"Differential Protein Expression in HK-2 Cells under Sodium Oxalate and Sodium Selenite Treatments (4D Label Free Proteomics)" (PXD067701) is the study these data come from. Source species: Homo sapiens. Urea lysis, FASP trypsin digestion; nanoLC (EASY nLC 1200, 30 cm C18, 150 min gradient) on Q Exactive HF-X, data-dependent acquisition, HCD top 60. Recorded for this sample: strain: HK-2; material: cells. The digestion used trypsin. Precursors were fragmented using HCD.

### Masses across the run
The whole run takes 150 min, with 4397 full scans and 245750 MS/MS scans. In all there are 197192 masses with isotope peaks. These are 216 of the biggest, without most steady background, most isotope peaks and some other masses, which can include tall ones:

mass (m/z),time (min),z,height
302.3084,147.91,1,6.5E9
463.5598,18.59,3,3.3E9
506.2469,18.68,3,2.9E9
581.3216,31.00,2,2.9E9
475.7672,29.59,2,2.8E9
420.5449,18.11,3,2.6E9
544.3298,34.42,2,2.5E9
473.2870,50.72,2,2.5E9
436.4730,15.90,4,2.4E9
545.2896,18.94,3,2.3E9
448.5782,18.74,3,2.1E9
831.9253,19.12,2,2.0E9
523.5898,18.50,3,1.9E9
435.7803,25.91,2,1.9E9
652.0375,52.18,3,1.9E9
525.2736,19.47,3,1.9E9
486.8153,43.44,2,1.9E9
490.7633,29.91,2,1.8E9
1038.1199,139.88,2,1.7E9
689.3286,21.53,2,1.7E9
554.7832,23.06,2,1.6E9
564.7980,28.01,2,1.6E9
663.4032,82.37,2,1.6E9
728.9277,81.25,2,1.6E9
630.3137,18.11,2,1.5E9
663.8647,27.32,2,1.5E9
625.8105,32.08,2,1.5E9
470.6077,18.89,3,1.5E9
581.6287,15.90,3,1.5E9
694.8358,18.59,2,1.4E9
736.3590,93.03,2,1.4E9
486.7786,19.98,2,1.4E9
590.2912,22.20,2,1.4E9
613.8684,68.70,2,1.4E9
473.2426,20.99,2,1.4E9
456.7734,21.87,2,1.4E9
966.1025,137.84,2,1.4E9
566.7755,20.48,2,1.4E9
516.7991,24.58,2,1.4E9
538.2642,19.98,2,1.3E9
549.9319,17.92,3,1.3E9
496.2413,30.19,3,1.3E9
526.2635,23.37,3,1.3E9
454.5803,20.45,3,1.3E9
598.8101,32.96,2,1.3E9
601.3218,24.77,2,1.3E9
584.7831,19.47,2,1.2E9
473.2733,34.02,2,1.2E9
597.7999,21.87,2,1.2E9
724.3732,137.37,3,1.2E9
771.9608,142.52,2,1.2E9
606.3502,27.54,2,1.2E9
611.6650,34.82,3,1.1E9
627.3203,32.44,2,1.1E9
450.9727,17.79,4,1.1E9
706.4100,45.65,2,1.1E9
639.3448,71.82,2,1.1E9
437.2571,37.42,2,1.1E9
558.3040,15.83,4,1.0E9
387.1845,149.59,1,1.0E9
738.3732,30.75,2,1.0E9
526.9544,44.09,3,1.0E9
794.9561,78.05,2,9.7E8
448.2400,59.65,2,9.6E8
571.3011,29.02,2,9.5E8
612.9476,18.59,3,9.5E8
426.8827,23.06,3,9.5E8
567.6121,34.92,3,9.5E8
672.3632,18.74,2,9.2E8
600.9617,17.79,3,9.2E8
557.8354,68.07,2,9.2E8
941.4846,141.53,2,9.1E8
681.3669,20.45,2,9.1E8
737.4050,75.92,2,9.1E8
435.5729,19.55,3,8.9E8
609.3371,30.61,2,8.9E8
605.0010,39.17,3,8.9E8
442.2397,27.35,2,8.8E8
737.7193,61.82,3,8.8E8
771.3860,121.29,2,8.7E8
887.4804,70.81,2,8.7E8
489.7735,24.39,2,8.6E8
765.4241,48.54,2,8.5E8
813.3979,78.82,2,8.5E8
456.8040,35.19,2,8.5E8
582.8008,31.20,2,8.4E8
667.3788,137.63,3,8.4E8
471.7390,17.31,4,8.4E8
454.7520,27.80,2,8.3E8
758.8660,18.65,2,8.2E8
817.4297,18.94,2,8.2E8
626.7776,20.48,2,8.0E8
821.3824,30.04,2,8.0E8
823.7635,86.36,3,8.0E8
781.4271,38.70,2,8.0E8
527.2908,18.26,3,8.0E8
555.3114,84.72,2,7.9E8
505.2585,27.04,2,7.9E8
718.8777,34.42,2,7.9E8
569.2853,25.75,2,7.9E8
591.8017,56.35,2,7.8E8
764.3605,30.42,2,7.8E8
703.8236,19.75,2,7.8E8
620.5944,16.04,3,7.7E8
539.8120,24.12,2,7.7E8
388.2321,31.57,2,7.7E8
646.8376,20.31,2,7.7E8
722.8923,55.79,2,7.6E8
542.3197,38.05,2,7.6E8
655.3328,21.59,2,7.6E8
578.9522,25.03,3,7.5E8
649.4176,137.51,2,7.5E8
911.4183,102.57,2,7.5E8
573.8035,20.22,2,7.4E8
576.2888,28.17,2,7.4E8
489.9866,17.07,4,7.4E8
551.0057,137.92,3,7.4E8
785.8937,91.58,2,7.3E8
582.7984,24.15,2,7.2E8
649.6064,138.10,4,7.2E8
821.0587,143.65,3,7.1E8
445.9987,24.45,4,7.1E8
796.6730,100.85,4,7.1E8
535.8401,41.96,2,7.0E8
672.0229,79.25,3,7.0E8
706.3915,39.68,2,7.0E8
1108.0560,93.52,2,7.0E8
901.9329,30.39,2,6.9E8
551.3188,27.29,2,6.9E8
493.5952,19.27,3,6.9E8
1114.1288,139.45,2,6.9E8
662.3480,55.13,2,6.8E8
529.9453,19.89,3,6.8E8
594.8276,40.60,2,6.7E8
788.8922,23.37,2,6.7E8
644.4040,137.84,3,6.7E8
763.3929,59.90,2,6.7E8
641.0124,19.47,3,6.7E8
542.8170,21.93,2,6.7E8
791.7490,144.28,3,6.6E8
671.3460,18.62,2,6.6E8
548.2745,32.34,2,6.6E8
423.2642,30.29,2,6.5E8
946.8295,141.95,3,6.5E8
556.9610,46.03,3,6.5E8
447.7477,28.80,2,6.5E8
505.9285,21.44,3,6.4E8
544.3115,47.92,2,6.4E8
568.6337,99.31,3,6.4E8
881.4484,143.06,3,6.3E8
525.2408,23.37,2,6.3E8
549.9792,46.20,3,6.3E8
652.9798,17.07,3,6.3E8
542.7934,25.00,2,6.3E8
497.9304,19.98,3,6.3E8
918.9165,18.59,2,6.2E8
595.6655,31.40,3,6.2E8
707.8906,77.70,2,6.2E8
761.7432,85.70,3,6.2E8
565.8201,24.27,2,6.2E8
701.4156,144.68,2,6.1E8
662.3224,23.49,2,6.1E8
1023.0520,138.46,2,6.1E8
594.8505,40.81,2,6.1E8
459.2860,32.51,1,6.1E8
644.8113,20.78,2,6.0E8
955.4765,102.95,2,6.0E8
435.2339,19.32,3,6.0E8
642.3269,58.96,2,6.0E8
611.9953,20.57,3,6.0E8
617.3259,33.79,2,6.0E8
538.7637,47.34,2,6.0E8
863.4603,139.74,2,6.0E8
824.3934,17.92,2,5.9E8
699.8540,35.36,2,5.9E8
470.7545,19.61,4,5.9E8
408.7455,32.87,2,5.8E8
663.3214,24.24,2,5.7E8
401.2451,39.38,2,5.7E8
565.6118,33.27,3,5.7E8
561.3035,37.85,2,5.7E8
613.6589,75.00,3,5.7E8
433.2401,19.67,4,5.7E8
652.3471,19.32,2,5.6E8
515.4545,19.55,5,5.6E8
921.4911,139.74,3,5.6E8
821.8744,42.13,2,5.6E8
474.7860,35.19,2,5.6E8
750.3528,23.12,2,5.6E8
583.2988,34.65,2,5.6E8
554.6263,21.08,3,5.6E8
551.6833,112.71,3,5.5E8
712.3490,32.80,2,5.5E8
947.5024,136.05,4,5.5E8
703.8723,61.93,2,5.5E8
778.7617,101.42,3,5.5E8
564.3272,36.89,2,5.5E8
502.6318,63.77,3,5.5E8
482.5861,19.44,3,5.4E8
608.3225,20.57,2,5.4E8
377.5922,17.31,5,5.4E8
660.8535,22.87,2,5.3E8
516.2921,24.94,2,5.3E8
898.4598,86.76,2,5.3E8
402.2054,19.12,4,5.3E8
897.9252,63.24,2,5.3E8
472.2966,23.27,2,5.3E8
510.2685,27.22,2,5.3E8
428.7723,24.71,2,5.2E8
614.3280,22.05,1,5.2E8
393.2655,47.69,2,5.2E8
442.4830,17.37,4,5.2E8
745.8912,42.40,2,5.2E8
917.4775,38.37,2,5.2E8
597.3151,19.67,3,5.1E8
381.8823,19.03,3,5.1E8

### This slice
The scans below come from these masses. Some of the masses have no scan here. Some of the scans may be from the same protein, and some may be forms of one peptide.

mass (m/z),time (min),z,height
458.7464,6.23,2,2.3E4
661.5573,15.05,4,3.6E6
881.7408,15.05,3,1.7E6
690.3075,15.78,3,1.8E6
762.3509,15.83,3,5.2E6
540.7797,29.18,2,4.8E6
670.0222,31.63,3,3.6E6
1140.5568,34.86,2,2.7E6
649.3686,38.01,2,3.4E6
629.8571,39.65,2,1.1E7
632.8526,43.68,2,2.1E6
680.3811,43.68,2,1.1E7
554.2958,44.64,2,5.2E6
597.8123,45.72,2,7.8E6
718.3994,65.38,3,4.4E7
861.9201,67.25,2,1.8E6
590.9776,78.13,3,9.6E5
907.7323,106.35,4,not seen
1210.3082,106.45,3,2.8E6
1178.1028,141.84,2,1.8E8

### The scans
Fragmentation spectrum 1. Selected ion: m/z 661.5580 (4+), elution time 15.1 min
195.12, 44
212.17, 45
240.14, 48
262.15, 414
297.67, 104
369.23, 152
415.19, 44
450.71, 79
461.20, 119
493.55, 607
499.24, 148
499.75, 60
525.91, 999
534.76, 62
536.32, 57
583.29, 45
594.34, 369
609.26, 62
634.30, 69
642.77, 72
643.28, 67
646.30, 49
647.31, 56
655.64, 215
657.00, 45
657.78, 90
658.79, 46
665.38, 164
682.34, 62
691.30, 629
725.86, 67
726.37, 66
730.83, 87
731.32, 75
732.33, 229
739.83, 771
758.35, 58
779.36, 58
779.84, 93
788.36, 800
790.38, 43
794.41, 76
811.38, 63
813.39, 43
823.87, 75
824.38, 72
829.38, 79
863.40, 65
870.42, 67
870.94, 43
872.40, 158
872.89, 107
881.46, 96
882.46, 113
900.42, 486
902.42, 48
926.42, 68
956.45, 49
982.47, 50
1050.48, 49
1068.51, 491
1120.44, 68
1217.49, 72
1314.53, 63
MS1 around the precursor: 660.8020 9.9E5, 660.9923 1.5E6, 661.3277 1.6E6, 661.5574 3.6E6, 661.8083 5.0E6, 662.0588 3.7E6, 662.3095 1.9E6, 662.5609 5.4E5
Leading candidate: SGDGSEKAPAPAPPPSGSTSC(cam)GDRDSR - strong
Ion assignments:
* 262.15 = y2
* 642.77 = y12^2+
* 691.30 = y13^2+
* 461.20 = y13^3+
* 739.83 = y14^2+
* 493.55 = y14^3+
* 788.36 = y15^2+
* 525.91 = y15^3+
* 823.87 = y16^2+
* 872.40 = y17^2+
* 956.45 = y19^2+
* 732.33 = b8
* 829.38 = b9
* 415.19 = b9^2+
* 900.42 = b10
* 450.71 = b10^2+
* 499.24 = b11^2+
* 1068.51 = b12
* 534.76 = b12^2+
* 583.29 = b13^2+
* 730.83 = y14-H2O^2+
* 731.32 = y14-NH3^2+
* 779.36 = y15-H2O^2+
* 779.84 = y15-NH3^2+
* 863.40 = y17-H2O^2+
* 643.28 = b7-H2O
* 195.12 = int(PP)

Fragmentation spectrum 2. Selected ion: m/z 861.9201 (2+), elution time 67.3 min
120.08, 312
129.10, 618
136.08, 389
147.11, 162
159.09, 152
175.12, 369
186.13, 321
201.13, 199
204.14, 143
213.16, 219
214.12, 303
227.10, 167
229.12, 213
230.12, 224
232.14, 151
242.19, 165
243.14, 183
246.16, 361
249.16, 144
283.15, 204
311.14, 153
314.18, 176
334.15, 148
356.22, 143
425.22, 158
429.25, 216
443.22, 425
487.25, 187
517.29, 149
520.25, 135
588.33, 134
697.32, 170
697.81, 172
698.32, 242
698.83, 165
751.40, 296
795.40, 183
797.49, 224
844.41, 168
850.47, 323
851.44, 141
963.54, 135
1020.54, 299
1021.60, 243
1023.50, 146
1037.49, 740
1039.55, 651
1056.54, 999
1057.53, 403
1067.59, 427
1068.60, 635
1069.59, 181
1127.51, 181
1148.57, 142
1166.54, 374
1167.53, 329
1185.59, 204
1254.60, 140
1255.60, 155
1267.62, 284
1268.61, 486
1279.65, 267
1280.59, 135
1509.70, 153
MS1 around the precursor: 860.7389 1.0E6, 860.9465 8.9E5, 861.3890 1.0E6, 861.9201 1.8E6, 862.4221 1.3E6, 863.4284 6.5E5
Leading candidate: ESEDNQGIVYAWVGR - strong
Ion assignments:
* 175.12 = y1
* 232.14 = y2
* 517.29 = y4
* 588.33 = y5
* 751.40 = y6
* 850.47 = y7
* 963.54 = y8
* 1020.54 = y9
* 136.08 = immonium Y
* 159.09 = immonium W

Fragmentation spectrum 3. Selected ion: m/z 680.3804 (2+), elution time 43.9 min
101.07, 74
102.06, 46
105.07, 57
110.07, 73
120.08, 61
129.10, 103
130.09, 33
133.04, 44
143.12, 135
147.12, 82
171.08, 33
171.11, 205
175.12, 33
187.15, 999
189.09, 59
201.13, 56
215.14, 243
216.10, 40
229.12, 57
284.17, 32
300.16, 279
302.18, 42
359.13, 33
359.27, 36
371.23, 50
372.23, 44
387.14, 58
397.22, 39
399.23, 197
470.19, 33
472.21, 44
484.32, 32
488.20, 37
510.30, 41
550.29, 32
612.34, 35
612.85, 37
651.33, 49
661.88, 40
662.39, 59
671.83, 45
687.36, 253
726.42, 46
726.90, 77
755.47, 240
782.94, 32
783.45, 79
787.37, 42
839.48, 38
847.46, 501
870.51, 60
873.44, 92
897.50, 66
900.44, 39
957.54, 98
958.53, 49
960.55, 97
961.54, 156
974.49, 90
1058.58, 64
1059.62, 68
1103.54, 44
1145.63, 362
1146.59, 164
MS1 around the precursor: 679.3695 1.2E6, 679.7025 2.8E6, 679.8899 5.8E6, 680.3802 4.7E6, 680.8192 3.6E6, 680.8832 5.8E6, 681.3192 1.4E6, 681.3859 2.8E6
Leading candidate: TISTSDPAEVLVK - very strong
Ion assignments:
* 147.12 = y1
* 359.27 = y3
* 755.47 = y7
* 870.51 = y8
* 957.54 = y9
* 1058.58 = y10
* 1145.63 = y11
* 215.14 = b2
* 302.18 = b3
* 129.10 = y1-H2O
* 130.09 = y1-NH3
* 284.17 = b3-H2O
* 187.15 = a2
* 300.16 = int(AEV)
* 397.22 = int(PAEV)
* 510.30 = int(PAEVL)
* 102.06 = immonium E

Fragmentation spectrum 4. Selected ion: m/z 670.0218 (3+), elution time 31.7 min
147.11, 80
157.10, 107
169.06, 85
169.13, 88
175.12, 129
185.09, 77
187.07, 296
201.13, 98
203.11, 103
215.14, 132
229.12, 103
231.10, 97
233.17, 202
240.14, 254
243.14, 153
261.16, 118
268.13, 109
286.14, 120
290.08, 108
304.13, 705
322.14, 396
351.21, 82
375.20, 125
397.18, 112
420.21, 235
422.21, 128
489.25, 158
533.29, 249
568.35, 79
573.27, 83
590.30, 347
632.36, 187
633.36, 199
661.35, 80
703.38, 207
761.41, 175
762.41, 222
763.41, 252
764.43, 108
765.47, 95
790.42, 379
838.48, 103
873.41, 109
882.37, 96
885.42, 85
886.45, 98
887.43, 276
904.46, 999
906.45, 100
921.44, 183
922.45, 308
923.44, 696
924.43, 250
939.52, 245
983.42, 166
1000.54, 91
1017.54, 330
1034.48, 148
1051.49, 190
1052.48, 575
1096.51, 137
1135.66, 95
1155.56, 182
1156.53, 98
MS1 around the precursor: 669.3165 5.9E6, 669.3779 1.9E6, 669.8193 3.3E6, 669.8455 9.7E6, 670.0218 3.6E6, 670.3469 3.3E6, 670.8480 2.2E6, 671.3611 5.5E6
Leading candidate: TEEKQQEPVTSTSLVFGK - strong
Ion assignments:
* 147.11 = y1
* 351.21 = y3
* 838.48 = y8
* 939.52 = y9
* 1135.66 = y11
* 231.10 = b2
* 873.41 = b7
* 633.36 = y6-NH3
* 1052.48 = b9-NH3
* 203.11 = a2

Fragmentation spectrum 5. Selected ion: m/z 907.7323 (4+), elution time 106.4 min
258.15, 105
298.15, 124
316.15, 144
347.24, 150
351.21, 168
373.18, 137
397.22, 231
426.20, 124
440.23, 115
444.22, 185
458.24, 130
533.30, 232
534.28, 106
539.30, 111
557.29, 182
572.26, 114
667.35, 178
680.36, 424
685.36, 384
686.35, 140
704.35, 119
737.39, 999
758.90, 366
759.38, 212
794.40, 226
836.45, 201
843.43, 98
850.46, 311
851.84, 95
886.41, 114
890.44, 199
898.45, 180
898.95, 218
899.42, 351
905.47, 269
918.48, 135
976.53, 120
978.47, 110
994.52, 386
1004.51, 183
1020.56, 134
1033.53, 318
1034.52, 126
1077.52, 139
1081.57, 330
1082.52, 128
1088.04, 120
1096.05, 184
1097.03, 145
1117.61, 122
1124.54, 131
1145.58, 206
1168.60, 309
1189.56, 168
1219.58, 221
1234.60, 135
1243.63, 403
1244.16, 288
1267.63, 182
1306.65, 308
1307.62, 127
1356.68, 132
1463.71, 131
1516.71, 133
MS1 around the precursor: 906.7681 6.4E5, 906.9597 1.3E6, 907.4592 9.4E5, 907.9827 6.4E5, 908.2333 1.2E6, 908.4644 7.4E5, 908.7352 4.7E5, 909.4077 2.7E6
Leading candidate: IDSVAAQPTATSPVVYTRPAISSFSSSGIGFGESLK - strong
Ion assignments:
* 347.24 = y3
* 533.30 = y5
* 680.36 = y6
* 737.39 = y7
* 850.46 = y8
* 994.52 = y10
* 1081.57 = y11
* 1168.60 = y12
* 1096.05 = y21^2+
* 1145.58 = y22^2+
* 1243.63 = y24^2+
* 316.15 = b3
* 557.29 = b6
* 685.36 = b7
* 258.15 = y5-H2O^2+
* 976.53 = y10-H2O
* 298.15 = b3-H2O
* 397.22 = b4-H2O
* 667.35 = b7-H2O
* 1124.54 = b12-H2O
* 1004.51 = b20-H2O^2+
* 373.18 = int(DSVA)

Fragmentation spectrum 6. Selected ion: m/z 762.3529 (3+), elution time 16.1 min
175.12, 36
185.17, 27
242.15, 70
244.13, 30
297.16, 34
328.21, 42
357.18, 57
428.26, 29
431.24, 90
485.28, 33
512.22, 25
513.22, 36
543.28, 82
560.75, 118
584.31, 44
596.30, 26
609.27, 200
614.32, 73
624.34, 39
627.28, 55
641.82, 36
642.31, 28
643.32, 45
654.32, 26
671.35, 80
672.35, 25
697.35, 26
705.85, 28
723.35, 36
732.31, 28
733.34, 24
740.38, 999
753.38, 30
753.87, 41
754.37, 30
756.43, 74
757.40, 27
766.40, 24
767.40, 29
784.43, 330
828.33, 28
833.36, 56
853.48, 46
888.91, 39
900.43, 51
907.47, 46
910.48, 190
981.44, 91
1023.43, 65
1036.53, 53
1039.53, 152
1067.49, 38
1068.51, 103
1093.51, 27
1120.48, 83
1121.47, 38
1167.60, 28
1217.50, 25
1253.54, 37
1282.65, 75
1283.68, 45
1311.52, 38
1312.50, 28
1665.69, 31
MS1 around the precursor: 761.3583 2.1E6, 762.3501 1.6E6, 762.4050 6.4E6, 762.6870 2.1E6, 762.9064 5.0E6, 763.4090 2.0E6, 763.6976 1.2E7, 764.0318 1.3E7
Against scan 1, this peptide measures about 358.17 Da lighter. The peaks in common include that scan's b8, b10 and b12. Moved by the same mass, divided by the ion's charge: scan 1's y13^2+ to 512.22 (y10^2+ here), y14^2+ to 560.75 (y11^2+ here), y15^2+ to 609.27 (y12^2+ here).
Leading candidate: SGDGSEKAPAPAPPPSGSTSC(cam)GDR - weak
Ion assignments:
* 175.12 = y1
* 1023.43 = y10
* 512.22 = y10^2+
* 1120.48 = y11
* 560.75 = y11^2+
* 609.27 = y12^2+
* 733.34 = y23^3+
* 732.31 = b8
* 900.43 = b10
* 1068.51 = b12

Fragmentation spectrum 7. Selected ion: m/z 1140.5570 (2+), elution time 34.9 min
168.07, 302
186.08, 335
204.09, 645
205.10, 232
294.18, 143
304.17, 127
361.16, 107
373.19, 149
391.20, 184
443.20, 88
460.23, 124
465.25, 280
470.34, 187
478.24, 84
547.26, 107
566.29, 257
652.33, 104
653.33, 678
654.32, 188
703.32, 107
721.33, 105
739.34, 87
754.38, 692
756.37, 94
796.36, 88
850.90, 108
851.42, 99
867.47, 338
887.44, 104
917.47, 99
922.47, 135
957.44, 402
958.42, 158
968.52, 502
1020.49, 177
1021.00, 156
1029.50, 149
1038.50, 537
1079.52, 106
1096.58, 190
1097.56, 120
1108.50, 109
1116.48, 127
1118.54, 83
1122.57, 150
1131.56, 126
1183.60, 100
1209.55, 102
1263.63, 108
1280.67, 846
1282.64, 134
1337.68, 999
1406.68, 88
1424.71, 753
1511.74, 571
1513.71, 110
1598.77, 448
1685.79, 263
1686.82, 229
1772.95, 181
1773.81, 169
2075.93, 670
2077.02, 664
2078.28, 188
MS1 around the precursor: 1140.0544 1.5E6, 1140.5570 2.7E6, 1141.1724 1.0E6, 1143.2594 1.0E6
Leading candidate: FGVSSSSSGPSQTLTSTGNFKFG - strong
Ion assignments:
* 1038.50 = y21^2+
* 205.10 = b2
* 304.17 = b3
* 391.20 = b4
* 478.24 = b5
* 739.34 = b8
* 796.36 = b9
* 1108.50 = b12
* 1209.55 = b13
* 1029.50 = b21^2+
* 652.33 = y6-NH3
* 1282.64 = y12-H2O
* 373.19 = b4-H2O
* 460.23 = b5-H2O
* 547.26 = b6-H2O
* 721.33 = b8-H2O
* 1406.68 = b15-NH3
* 1020.49 = b21-H2O^2+
* 1021.00 = b21-NH3^2+
* 1131.56 = precursor-H2O^2+

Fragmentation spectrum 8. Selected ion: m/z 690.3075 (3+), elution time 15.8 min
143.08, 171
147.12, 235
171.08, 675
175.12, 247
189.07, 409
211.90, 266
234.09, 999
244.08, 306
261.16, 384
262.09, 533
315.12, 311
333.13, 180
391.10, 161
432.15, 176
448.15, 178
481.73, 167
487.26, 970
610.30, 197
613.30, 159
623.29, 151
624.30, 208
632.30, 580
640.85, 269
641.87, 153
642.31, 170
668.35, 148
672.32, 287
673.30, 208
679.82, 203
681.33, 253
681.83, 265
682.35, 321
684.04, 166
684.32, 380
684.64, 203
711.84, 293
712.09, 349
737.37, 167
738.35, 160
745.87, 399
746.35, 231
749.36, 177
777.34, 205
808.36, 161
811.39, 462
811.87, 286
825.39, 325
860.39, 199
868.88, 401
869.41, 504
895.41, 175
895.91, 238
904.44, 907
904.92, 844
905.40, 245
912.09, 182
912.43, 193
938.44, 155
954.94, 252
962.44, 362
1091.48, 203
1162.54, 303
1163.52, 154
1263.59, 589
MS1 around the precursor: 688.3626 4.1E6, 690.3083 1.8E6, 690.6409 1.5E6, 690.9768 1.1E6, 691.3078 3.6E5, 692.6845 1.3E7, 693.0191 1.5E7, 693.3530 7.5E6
Leading candidate: C(cam)TADMNITAEHSNHPENK - very strong
Ion assignments:
* 147.12 = y1
* 261.16 = y2
* 487.26 = y4
* 624.30 = y5
* 738.35 = y6
* 825.39 = y7
* 962.44 = y8
* 481.73 = y8^2+
* 1091.48 = y9
* 1162.54 = y10
* 1263.59 = y11
* 632.30 = y11^2+
* 745.87 = y13^2+
* 811.39 = y14^2+
* 868.88 = y15^2+
* 954.94 = y17^2+
* 262.09 = b2
* 333.13 = b3
* 448.15 = b4
* 808.36 = y7-NH3
* 623.29 = y11-H2O^2+
* 679.82 = y12-H2O^2+
* 860.39 = y15-NH3^2+
* 895.41 = y16-H2O^2+
* 895.91 = y16-NH3^2+
* 315.12 = b3-H2O
* 234.09 = a2
* 684.64 = precursor-NH3^3+

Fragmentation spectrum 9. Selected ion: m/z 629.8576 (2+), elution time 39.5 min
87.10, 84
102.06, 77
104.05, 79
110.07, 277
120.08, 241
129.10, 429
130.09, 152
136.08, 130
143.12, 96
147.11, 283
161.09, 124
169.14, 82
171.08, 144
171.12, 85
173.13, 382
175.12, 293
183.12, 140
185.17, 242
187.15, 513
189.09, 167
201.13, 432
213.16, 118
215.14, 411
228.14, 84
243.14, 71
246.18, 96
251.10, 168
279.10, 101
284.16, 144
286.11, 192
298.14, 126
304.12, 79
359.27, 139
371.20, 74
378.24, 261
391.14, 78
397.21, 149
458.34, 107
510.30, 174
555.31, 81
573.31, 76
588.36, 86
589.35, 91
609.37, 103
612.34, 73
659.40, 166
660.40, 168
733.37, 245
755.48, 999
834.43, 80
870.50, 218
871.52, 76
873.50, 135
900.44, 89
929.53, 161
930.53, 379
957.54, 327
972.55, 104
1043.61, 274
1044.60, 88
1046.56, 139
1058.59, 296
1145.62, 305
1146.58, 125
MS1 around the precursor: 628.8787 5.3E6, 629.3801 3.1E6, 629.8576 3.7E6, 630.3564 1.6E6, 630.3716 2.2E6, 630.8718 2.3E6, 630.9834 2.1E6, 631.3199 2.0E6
Against scan 3, the neutral mass is about 101.05 Da lighter. The peaks in common include scan 3's y1, y3, y7, y8, y9, y10 and y11. Shifted by that mass: scan 3's b3 to 201.13 (b2 here).
Leading candidate: ISTSDPAEVLVK - very strong
Ion assignments:
* 147.11 = y1
* 246.18 = y2
* 359.27 = y3
* 458.34 = y4
* 755.48 = y7
* 378.24 = y7^2+
* 870.50 = y8
* 957.54 = y9
* 1058.59 = y10
* 1145.62 = y11
* 573.31 = y11^2+
* 201.13 = b2
* 900.44 = b9
* 129.10 = y1-H2O
* 130.09 = y1-NH3
* 183.12 = b2-H2O
* 284.16 = b3-H2O
* 173.13 = a2
* 286.11 = int(TSD-H2O)
* 298.14 = int(PAE)
* 304.12 = int(TSD)
* 397.21 = int(PAEV)
* 510.30 = int(PAEVL)
* 102.06 = immonium E

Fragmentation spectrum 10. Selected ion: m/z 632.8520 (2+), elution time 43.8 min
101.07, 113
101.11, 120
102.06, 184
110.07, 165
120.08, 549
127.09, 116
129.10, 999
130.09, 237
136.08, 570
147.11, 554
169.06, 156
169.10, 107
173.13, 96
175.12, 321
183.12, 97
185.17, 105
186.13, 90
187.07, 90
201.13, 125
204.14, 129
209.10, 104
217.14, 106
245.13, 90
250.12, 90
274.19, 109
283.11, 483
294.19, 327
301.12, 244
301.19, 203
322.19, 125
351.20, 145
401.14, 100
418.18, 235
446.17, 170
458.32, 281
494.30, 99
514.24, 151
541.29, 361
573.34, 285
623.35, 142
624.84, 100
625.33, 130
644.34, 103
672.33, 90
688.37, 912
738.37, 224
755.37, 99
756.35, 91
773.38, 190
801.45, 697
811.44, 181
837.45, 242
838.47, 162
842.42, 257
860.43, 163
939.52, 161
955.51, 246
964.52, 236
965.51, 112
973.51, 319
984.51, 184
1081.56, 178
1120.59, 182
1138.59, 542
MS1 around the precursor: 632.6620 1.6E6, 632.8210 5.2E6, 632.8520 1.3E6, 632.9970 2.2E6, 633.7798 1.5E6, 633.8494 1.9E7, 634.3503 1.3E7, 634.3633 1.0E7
Against scan 4, the neutral mass is about 743.35 Da lighter. Shared peaks include that scan's y1, y3, y8 and y9.
Leading candidate: EPVTSTSLVFGK - strong
Ion assignments:
* 147.11 = y1
* 204.14 = y2
* 351.20 = y3
* 838.47 = y8
* 939.52 = y9
* 514.24 = b5
* 129.10 = y1-H2O
* 130.09 = y1-NH3
* 186.13 = y2-H2O
* 209.10 = b2-H2O
* 102.06 = a1
* 101.11 = immonium K
* 120.08 = immonium F

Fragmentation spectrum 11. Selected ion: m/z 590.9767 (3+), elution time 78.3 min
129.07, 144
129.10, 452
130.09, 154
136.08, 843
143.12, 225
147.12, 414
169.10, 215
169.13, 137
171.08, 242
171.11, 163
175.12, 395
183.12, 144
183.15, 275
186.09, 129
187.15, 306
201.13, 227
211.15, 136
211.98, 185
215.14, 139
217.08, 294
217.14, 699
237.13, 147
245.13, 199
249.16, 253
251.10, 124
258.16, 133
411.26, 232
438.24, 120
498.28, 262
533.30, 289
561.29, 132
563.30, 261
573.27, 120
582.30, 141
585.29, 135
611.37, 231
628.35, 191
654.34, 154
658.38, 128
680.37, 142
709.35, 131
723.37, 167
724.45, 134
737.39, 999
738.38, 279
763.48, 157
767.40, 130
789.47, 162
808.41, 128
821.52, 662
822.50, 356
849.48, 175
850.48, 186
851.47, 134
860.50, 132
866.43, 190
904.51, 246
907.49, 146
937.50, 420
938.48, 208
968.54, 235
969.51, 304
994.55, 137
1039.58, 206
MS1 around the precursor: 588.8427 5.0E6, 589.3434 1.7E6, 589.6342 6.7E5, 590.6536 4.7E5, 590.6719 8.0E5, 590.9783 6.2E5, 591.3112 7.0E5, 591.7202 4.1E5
Against scan 5, this peptide measures about 1856.99 Da lighter. The peaks in common include that scan's y5, y6 and y7.
Leading candidate: PAISSFSSSGIGFGESLK - strong
Ion assignments:
* 147.12 = y1
* 533.30 = y5
* 680.37 = y6
* 737.39 = y7
* 850.48 = y8
* 907.49 = y9
* 994.55 = y10
* 169.10 = b2
* 129.10 = y1-H2O
* 130.09 = y1-NH3
* 438.24 = b5-H2O
* 585.29 = precursor-NH3^3+

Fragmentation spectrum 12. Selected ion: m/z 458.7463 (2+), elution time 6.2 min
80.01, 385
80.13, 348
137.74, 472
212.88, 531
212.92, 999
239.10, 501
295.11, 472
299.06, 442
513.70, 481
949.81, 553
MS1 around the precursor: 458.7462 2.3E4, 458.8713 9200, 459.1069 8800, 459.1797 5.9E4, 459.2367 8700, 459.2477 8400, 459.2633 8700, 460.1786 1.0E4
Leading candidate: MYRVYGK - weak
Ion assignments:
* 295.11 = b2

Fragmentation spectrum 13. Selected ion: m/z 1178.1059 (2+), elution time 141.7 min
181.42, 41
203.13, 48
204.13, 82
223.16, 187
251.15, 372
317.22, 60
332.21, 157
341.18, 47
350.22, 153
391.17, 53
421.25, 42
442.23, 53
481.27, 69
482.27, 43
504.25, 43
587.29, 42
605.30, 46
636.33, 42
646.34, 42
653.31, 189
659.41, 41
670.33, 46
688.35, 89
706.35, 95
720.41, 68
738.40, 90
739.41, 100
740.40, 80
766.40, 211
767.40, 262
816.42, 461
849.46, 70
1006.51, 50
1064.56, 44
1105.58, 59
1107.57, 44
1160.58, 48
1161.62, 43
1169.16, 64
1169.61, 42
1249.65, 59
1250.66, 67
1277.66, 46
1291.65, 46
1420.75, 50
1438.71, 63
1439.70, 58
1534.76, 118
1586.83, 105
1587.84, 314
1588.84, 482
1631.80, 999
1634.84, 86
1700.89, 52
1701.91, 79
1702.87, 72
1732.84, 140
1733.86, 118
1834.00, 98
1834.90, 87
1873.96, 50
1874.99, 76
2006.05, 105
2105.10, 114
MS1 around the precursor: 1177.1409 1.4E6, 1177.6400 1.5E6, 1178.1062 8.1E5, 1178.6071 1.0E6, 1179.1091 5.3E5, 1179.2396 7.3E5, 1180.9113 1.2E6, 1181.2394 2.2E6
Leading candidate: YTGSLTTPPC(cam)SEIVEWIVFR - strong
Ion assignments:
* 421.25 = y3
* 720.41 = y5
* 849.46 = y6
* 1277.66 = y10
* 1534.76 = y12
* 1631.80 = y13
* 816.42 = y13^2+
* 1732.84 = y14
* 391.17 = b4-H2O
* 504.25 = b5-H2O
* 605.30 = b6-H2O
* 706.35 = b7-H2O

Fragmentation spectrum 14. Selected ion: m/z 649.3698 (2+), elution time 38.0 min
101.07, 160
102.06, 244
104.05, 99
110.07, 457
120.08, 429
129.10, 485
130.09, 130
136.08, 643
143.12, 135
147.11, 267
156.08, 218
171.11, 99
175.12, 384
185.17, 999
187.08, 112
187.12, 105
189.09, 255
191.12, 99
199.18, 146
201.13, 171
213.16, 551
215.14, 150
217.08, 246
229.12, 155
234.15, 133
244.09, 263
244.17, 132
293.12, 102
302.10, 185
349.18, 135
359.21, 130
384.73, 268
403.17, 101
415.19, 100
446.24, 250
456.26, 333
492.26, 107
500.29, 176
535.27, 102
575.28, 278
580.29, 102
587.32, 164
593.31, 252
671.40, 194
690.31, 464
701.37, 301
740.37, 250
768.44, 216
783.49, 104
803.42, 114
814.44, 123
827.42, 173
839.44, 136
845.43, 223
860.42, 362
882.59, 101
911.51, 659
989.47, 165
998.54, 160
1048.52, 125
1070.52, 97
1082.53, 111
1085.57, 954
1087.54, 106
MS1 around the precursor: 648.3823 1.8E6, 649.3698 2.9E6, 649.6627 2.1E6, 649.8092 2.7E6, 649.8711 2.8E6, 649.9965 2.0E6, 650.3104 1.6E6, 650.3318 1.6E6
Leading candidate: IVSSPLNSPLDR - very strong
Ion assignments:
* 175.12 = y1
* 500.29 = y4
* 587.32 = y5
* 701.37 = y6
* 814.44 = y7
* 911.51 = y8
* 456.26 = y8^2+
* 998.54 = y9
* 1085.57 = y10
* 213.16 = b2
* 185.17 = a2

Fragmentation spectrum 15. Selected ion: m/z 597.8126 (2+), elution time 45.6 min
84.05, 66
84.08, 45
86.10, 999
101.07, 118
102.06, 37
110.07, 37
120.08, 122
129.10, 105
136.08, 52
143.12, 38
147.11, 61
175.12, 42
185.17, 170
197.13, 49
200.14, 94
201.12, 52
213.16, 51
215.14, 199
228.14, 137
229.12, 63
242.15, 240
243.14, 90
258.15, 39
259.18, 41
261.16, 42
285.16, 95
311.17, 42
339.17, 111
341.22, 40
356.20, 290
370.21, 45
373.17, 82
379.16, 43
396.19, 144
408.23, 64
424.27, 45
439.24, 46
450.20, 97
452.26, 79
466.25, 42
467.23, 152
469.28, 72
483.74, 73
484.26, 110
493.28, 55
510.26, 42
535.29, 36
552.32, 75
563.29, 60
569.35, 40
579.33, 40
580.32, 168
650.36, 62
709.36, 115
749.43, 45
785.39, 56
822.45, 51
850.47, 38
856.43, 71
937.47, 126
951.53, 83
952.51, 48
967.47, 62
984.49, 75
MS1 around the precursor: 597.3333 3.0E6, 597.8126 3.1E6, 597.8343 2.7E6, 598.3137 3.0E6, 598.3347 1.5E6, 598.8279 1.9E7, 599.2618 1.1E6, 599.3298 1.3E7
Leading candidate: SGIDITDFQAK - very strong
Ion assignments:
* 147.11 = y1
* 493.28 = y4
* 709.36 = y6
* 822.45 = y7
* 937.47 = y8
* 258.15 = b3
* 373.17 = b4
* 129.10 = y1-H2O
* 200.14 = y2-H2O
* 201.12 = y2-NH3
* 84.05 = immonium Q-NH3
* 84.08 = immonium K-NH3
* 86.10 = immonium L/I
* 101.07 = immonium Q
* 120.08 = immonium F

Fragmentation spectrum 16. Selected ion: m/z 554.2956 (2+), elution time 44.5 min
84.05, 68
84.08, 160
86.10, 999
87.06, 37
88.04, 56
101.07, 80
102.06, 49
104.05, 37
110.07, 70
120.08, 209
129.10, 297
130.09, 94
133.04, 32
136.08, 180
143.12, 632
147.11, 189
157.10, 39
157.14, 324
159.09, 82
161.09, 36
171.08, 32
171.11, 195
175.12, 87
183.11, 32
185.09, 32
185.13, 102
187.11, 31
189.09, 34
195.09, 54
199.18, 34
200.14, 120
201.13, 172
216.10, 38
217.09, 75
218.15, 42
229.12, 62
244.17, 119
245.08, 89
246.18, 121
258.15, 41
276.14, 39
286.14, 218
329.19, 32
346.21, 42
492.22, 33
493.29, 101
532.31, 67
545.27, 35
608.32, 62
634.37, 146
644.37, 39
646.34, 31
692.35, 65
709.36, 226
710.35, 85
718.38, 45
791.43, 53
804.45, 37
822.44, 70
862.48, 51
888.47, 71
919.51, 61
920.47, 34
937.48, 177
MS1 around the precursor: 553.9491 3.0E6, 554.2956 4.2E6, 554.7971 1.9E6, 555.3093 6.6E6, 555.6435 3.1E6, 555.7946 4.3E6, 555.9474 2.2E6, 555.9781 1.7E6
Relative to scan 15, the neutral mass is about 87.03 Da lighter. The peaks in common include that scan's y1, y4, y6, y7 and y8. Moved by the same mass: that scan's b3 to 171.11 (b2 here), b4 to 286.14 (b3 here).
Leading candidate: GIDITDFQAK - very strong
Ion assignments:
* 147.11 = y1
* 218.15 = y2
* 346.21 = y3
* 493.29 = y4
* 608.32 = y5
* 709.36 = y6
* 822.44 = y7
* 937.48 = y8
* 171.11 = b2
* 286.14 = b3
* 129.10 = y1-H2O
* 130.09 = y1-NH3
* 200.14 = y2-H2O
* 201.13 = y2-NH3
* 329.19 = y3-NH3
* 692.35 = y6-NH3
* 143.12 = a2
* 258.15 = a3
* 189.09 = int(TD-CO)
* 217.09 = int(TD)
* 229.12 = int(ID)
* 276.14 = int(FQ)
* 492.22 = int(TDFQ)
* 84.05 = immonium Q-NH3
* 84.08 = immonium K-NH3
* 86.10 = immonium L/I
* 88.04 = immonium D
* 101.07 = immonium Q
* 120.08 = immonium F

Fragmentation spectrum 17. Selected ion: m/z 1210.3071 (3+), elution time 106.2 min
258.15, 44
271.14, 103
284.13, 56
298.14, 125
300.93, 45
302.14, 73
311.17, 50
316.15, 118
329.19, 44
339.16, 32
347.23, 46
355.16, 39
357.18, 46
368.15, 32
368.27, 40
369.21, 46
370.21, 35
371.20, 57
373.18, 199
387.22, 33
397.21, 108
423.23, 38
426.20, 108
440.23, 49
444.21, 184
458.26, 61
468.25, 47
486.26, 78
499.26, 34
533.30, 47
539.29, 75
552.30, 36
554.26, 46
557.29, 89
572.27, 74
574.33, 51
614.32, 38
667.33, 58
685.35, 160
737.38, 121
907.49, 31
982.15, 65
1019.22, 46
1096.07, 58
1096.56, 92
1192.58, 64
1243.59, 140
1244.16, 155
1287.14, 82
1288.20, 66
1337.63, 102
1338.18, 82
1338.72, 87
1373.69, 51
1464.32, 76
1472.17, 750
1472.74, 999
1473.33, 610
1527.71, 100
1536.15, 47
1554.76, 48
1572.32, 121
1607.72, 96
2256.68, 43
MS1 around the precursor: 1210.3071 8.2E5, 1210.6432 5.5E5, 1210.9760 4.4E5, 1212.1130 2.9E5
Leading candidate: unidentified

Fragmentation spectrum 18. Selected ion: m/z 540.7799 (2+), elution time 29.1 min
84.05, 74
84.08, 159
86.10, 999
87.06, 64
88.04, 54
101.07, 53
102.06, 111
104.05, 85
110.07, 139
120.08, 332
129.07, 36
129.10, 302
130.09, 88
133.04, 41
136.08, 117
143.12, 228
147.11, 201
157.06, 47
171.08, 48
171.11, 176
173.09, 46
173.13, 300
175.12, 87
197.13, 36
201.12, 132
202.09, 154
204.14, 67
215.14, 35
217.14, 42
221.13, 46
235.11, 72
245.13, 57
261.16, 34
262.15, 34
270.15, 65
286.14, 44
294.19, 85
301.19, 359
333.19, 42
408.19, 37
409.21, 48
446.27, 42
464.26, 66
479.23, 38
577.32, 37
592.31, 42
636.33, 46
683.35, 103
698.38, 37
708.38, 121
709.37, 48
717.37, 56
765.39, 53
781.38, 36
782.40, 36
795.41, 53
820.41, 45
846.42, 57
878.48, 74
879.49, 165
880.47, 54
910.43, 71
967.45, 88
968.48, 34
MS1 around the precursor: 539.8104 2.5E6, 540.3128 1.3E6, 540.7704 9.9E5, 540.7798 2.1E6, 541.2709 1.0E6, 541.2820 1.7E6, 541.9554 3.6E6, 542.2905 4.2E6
Leading candidate: LGDSPFYPGK - very strong
Ion assignments:
* 147.11 = y1
* 204.14 = y2
* 301.19 = y3
* 464.26 = y4
* 708.38 = y6
* 795.41 = y7
* 910.43 = y8
* 967.45 = y9
* 171.11 = b2
* 286.14 = b3
* 129.10 = y1-H2O
* 130.09 = y1-NH3
* 143.12 = a2
* 217.14 = int(PF-CO)
* 245.13 = int(PF)
* 408.19 = int(PFY)
* 84.08 = immonium K-NH3
* 86.10 = immonium L/I
* 88.04 = immonium D
* 120.08 = immonium F
* 136.08 = immonium Y

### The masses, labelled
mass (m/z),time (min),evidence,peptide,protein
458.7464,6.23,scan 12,MYRVYGK (uncertain),"FLII, if the peptide is right"
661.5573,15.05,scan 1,SGDGSEKAPAPAPPPSGSTSC(cam)GDRDSR,SCAF1
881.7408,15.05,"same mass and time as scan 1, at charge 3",SGDGSEKAPAPAPPPSGSTSC(cam)GDRDSR,SCAF1
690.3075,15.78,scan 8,C(cam)TADMNITAEHSNHPENK,PTPRG
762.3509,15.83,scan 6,SGDGSEKAPAPAPPPSGSTSC(cam)GDR (uncertain),"SCAF1, if the peptide is right"
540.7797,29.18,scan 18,LGDSPFYPGK,NUP153
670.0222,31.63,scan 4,TEEKQQEPVTSTSLVFGK,NUP153
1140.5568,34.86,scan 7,FGVSSSSSGPSQTLTSTGNFKFG,NUP153
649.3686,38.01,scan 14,IVSSPLNSPLDR,NUP153
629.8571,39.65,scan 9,ISTSDPAEVLVK,MTDH
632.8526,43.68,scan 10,EPVTSTSLVFGK,NUP153
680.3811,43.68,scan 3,TISTSDPAEVLVK,MTDH
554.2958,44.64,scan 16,GIDITDFQAK,NUP153
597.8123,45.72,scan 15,SGIDITDFQAK,NUP153
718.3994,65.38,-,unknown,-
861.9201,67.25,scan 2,ESEDNQGIVYAWVGR,FLII
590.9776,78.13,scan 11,PAISSFSSSGIGFGESLK,NUP153
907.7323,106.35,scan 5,IDSVAAQPTATSPVVYTRPAISSFSSSGIGFGESLK,NUP153
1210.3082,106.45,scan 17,unknown,-
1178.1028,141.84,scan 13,YTGSLTTPPC(cam)SEIVEWIVFR,PTPRG

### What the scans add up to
- Scans 3 and 9: 2 peptides of Protein LYRIC (MTDH, Q86UE4). These scans cover residues 492-504 of its 582 residues.
- Scans 4, 5, 7, 10, 11, 14, 15, 16 and 18: 9 peptides of Nuclear pore complex protein Nup153 (NUP153, P49790). These scans cover residues 254-263, 331-353, 622-657, 905-927 and 1103-1120 of its 1475 residues.
- Scans 8 and 13: 2 peptides of Receptor-type tyrosine-protein phosphatase gamma (PTPRG, P23470). These scans cover residues 252-271 and 858-875 of its 1445 residues.